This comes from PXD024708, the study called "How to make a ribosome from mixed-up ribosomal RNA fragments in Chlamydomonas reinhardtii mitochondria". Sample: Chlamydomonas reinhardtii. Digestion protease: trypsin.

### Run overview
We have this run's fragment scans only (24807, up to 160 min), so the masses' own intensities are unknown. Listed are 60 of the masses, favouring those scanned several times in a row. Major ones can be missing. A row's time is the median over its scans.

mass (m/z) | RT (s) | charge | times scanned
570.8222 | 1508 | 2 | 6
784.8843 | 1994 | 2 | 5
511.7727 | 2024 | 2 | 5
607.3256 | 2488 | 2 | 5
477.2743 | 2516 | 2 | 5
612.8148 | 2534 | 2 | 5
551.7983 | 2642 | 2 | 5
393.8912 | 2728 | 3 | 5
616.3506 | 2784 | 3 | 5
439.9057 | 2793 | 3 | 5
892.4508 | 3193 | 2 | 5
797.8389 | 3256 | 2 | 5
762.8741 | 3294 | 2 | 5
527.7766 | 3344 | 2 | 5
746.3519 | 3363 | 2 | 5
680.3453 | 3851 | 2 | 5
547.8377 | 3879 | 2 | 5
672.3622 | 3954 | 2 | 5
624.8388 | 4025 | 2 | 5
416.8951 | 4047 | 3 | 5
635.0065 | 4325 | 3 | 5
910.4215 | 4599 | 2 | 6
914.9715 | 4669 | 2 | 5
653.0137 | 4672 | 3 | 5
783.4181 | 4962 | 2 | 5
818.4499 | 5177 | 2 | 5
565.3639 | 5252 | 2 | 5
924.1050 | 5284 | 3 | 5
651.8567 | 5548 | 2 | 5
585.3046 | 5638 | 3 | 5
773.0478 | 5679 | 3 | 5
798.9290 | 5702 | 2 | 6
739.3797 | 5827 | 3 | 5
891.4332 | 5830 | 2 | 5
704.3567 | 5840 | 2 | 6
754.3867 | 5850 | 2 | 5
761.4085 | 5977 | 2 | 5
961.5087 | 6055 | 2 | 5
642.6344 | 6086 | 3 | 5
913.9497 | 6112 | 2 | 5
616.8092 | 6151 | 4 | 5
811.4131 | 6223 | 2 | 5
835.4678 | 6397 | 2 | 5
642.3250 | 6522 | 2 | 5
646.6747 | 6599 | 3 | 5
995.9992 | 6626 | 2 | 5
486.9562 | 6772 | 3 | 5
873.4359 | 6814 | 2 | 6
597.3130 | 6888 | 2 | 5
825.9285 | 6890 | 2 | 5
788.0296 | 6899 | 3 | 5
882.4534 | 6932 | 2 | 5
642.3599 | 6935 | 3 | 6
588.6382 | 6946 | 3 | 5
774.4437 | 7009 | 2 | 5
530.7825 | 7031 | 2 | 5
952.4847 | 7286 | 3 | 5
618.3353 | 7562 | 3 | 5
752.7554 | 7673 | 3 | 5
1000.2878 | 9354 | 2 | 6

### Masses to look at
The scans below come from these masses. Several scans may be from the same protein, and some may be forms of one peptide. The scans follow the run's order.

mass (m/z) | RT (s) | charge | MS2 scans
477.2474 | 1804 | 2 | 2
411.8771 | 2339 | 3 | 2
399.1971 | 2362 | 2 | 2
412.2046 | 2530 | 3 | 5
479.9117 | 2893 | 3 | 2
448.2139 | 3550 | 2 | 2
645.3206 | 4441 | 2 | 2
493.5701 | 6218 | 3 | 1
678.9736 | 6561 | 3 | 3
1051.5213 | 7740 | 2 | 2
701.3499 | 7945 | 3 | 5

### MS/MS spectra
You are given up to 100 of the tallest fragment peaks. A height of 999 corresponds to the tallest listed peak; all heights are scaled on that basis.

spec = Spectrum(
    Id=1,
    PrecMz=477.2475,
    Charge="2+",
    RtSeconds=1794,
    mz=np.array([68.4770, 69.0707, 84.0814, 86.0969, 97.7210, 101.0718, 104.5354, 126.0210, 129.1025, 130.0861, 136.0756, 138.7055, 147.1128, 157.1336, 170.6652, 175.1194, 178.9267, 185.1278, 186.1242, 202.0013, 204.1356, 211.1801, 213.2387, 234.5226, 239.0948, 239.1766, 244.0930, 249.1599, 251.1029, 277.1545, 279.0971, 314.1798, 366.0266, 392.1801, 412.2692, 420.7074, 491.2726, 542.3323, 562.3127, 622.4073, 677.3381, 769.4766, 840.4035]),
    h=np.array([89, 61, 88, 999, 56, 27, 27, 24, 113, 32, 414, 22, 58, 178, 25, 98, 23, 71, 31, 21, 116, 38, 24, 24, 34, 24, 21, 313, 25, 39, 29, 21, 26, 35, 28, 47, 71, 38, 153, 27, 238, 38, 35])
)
Best hit: IYDAGMKR - firm
Source protein: Uncharacterized protein (CHLRE_09g388200v5, A8IZK3)
Ion assignments:
ion	m/z
Imm-L/I	86.0969
Imm-Y	136.0756
a2	249.1599
y6	677.3381
y5	562.3127
y1	175.1194
Imm-K-NH3	84.0814
y4	491.2726
y7^2+	420.7074
b2	277.1545
y7	840.4035
b3	392.1801
internal YD	279.0971
internal YD-CO	251.1029
internal DAG	244.0930

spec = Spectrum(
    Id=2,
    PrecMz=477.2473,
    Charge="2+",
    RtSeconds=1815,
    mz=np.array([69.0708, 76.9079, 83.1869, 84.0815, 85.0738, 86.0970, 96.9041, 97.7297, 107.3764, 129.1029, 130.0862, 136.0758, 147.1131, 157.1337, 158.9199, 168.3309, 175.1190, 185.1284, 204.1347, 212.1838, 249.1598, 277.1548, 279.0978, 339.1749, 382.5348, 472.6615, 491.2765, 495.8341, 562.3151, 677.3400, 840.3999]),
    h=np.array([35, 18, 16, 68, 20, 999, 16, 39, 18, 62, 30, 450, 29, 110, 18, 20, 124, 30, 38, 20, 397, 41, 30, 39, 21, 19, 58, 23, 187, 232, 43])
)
Same precursor as scan 1 and at about the same time. The peaks in common include that scan's b2, y1, y4, y5, y6 and y7.
Best hit: IYDAGMKR - firm
Source protein: Uncharacterized protein (CHLRE_09g388200v5, A8IZK3)
Ion assignments:
ion	m/z
Imm-L/I	86.0970
Imm-Y	136.0758
a2	249.1598
y6	677.3400
y5	562.3151
y1	175.1190
Imm-K-NH3	84.0815
y4	491.2765
y7	840.3999
b2	277.1548
y6^2+	339.1749
internal YD	279.0978

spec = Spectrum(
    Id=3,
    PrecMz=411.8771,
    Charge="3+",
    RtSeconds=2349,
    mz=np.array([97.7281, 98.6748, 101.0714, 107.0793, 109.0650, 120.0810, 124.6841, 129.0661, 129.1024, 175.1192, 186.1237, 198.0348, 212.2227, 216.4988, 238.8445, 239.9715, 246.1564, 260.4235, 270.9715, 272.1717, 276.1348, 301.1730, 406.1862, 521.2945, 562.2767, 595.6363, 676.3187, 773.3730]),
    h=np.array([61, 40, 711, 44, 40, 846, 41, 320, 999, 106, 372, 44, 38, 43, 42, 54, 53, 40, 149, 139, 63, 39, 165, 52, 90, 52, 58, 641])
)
Best hit: GAFGKPNGVC[+57.0215]AR - firm
Source protein: Uncharacterized protein (CHLRE_09g388200v5, A8IZK3)
Ion assignments:
ion	m/z
Imm-F	120.0810
a2	101.0714
y7	773.3730
internal GK	186.1237
b2	129.0661
y3	406.1862
y1	175.1192
y5	562.2767
b3	276.1348
y6	676.3187
y2	246.1564

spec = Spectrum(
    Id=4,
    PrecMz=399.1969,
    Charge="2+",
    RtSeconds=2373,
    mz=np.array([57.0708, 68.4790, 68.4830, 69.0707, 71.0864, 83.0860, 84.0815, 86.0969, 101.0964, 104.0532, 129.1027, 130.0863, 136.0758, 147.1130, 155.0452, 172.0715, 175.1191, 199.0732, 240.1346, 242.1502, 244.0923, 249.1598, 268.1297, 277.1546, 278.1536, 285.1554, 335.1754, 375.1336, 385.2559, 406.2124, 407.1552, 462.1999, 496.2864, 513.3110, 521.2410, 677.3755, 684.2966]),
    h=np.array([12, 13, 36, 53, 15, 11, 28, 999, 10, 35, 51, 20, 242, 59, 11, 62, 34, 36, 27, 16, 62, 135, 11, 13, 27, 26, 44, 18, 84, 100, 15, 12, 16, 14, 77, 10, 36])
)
Against scan 2, the neutral mass is about 156.10 Da lighter. The peaks in common include that scan's b2. Shifted by that mass: that scan's y4 to 335.1754 (y3 here), y5 to 406.2124 (y4 here), y6 to 521.2410 (y5 here), y7 to 684.2966 (y6 here).
Best hit: IYDAGMK - firm
Source protein: Uncharacterized protein (CHLRE_09g388200v5, A8IZK3)
Ion assignments:
ion	m/z
Imm-L/I	86.0969
Imm-Y	136.0758
a2	249.1598
y4	406.2124
y5	521.2410
internal DAG	244.0923
y1	147.1130
y1-H2O	129.1027
y3	335.1754
y6	684.2966
Imm-M	104.0532
Imm-K-NH3	84.0815
y2	278.1536
y1-NH3	130.0863
internal DAGM	375.1336
internal YDAG	407.1552
b2	277.1546

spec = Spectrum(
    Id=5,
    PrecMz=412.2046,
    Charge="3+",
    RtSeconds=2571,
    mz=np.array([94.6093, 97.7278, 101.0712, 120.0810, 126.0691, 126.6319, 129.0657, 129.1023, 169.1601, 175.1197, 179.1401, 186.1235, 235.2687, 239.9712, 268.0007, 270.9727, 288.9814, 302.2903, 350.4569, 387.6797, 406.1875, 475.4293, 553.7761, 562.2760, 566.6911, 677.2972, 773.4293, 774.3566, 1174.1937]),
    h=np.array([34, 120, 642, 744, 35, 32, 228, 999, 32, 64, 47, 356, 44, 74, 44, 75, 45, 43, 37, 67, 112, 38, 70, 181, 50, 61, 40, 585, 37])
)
Against scan 3, the neutral mass is about 0.98 Da heavier. Shared peaks include scan 3's b2, y1, y3 and y5. Shifted by that mass: scan 3's y6 to 677.2972, y7 to 774.3566.
Best hit: GAFGKPN[+0.9840]GVC[+57.0215]AR - firm
Source protein: Uncharacterized protein (CHLRE_09g388200v5, A8IZK3)
Ion assignments:
ion	m/z
Imm-F	120.0810
a2	101.0712
y7	774.3566
internal GK	186.1235
b2	129.0657
y5	562.2760
y3	406.1875
y10^2+	553.7761
y7^2+	387.6797
y1	175.1197
y6	677.2972

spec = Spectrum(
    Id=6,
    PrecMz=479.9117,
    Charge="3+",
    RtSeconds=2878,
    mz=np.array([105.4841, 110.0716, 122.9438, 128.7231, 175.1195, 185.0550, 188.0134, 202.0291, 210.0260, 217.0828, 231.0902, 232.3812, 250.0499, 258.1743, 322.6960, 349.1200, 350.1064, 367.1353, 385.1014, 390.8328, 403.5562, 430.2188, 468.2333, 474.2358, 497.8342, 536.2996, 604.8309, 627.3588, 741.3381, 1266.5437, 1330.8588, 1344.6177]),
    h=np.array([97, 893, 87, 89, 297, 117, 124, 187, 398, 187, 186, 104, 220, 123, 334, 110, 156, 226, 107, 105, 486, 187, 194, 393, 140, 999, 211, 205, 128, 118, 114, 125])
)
Best hit: DNHGAVAEEALRR - good
Source protein: Uncharacterized protein (CHLRE_09g388200v5, A8IZK3)
Ion assignments:
ion	m/z
y10^2+	536.2996
Imm-H	110.0716
y11^3+	403.5562
precursor-NH3^3+	474.2358
y5^2+	322.6960
y1	175.1195
b3	367.1353
y11^2+	604.8309
y5-NH3	627.3588
b3-NH3	350.1064
y4^2+	258.1743

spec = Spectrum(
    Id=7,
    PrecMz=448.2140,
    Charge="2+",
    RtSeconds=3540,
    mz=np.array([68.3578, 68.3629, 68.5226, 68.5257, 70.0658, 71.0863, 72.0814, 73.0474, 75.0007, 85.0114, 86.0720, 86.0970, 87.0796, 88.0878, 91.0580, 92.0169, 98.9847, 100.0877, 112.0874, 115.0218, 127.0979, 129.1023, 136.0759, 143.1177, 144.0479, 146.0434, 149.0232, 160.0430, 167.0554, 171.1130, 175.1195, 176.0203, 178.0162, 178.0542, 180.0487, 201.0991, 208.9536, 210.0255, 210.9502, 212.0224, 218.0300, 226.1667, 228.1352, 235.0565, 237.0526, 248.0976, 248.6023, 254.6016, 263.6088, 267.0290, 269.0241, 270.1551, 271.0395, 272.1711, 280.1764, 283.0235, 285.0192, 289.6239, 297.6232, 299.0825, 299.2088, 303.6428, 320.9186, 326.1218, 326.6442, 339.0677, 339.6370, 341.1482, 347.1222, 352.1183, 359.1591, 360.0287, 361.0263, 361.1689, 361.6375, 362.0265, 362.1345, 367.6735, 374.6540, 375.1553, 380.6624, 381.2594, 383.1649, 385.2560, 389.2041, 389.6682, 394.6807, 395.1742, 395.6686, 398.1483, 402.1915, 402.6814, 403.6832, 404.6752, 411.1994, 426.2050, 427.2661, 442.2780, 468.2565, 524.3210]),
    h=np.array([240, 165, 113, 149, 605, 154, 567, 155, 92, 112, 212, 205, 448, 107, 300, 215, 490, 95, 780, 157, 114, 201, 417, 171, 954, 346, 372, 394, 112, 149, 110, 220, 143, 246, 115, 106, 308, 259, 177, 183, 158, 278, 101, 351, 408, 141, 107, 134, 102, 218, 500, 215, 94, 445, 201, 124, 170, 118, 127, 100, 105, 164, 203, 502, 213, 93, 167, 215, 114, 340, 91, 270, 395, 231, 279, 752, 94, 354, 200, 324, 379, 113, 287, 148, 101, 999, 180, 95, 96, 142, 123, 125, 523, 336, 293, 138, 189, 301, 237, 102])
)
Best hit: unassigned

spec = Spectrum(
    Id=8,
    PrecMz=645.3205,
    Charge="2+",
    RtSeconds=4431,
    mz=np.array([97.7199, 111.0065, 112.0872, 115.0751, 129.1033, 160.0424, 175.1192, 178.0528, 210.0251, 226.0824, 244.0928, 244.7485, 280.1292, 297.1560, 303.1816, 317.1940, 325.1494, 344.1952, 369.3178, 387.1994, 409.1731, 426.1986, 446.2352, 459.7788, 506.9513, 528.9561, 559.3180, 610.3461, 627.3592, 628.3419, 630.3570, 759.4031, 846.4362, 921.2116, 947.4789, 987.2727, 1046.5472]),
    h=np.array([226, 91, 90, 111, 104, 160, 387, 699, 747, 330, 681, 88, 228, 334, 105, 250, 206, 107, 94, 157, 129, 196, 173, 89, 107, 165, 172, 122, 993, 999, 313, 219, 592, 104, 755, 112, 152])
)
Best hit: ENVTSEALEAAR - firm
Source protein: Uncharacterized protein (CHLRE_09g388200v5, A8IZK3)
Ion assignments:
ion	m/z
y9	947.4789
b2	244.0928
y8	846.4362
y1	175.1192
b2-H2O	226.0824
y6	630.3570
y3	317.1940
y7	759.4031
b3-H2O	325.1494
b4-H2O	426.1986
y4	446.2352
y5	559.3180
y10	1046.5472
Imm-R-NH3	112.0872

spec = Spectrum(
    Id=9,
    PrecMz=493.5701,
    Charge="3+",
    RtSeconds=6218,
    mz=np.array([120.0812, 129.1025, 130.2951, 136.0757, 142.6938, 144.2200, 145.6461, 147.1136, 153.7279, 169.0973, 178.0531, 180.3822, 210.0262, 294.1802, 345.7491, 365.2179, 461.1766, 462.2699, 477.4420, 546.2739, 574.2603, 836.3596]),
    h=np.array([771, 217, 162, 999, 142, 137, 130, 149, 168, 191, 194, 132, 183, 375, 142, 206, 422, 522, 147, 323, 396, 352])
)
Best hit: EPDHIFDYPAFK - good
Source protein: Uncharacterized protein (CHLRE_09g388200v5, A8IZK3)
Ion assignments:
ion	m/z
Imm-Y	136.0757
Imm-F	120.0812
y4	462.2699
b4-H2O	461.1766
b5-H2O	574.2603
y2	294.1802
b7-H2O	836.3596
y1-H2O	129.1025
y3	365.2179
internal PA	169.0973
y1	147.1136

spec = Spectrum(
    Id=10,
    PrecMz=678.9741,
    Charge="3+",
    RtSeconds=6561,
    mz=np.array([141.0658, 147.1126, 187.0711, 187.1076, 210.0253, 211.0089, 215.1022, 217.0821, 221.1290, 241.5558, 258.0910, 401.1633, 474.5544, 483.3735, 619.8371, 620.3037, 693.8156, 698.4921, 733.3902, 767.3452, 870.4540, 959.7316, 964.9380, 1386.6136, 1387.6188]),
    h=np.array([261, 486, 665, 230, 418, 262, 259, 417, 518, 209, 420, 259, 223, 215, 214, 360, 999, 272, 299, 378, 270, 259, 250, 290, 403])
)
Best hit: ADVDTFPC[+57.0215]C[+57.0215]VHLASWEK - firm
Source protein: Uncharacterized protein (CHLRE_09g388200v5, A8IZK3)
Ion assignments:
ion	m/z
y11^2+	693.8156
b2	187.0711
y1	147.1126
internal PC[+57.0215]	258.0910
internal DT	217.0821
y11 isotope	1387.6188
y12^2+	767.3452
y5	620.3037
y6	733.3902
y11	1386.6136
y7	870.4540
b4	401.1633
internal DV	215.1022
internal DV-CO	187.1076

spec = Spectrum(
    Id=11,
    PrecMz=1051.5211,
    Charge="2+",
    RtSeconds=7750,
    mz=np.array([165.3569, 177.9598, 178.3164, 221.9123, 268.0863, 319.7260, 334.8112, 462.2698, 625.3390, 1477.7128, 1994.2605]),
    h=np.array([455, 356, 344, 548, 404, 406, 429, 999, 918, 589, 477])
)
Best hit: GPLAEREPDHIFDYPAFK - tentative
Source protein: Uncharacterized protein (CHLRE_09g388200v5, A8IZK3), if the peptide is right
Ion assignments:
ion	m/z
y4	462.2698
y5	625.3390
b13	1477.7128

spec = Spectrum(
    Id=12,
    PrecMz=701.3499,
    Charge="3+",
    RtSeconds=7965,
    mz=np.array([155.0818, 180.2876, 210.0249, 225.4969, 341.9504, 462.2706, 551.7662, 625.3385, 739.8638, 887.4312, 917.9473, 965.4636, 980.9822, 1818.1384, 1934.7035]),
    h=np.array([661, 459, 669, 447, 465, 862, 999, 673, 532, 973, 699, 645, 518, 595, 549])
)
Best hit: GPLAEREPDHIFDYPAFK - good
Source protein: Uncharacterized protein (CHLRE_09g388200v5, A8IZK3)
Ion assignments:
ion	m/z
b10^2+	551.7662
y7	887.4312
y4	462.2706
y15^2+	917.9473
y5	625.3385
b2	155.0818
b9	965.4636
y12^2+	739.8638

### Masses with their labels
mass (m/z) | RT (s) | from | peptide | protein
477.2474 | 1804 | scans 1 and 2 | IYDAGMKR | Uncharacterized protein (A8IZK3)
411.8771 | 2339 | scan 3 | GAFGKPNGVC[+57.0215]AR | Uncharacterized protein (A8IZK3)
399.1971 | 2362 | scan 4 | IYDAGMK | Uncharacterized protein (A8IZK3)
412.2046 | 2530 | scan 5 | GAFGKPN[+0.9840]GVC[+57.0215]AR | Uncharacterized protein (A8IZK3)
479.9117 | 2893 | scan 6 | DNHGAVAEEALRR | Uncharacterized protein (A8IZK3)
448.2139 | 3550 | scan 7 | unassigned | -
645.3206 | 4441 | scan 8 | ENVTSEALEAAR | Uncharacterized protein (A8IZK3)
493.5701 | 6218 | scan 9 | EPDHIFDYPAFK | Uncharacterized protein (A8IZK3)
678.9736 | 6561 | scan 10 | ADVDTFPC[+57.0215]C[+57.0215]VHLASWEK | Uncharacterized protein (A8IZK3)
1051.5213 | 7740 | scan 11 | GPLAEREPDHIFDYPAFK (uncertain) | Uncharacterized protein (A8IZK3), if the peptide is right
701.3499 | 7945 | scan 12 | GPLAEREPDHIFDYPAFK | Uncharacterized protein (A8IZK3)

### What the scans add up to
- Scans 1, 2, 3, 4, 5, 6, 8, 9, 10 and 12: 8 peptides of Uncharacterized protein (CHLRE_09g388200v5, A8IZK3). These scans cover residues 33-69, 117-128, 142-154 and 204-221 of its 230 residues. Scan 11 may belong here too.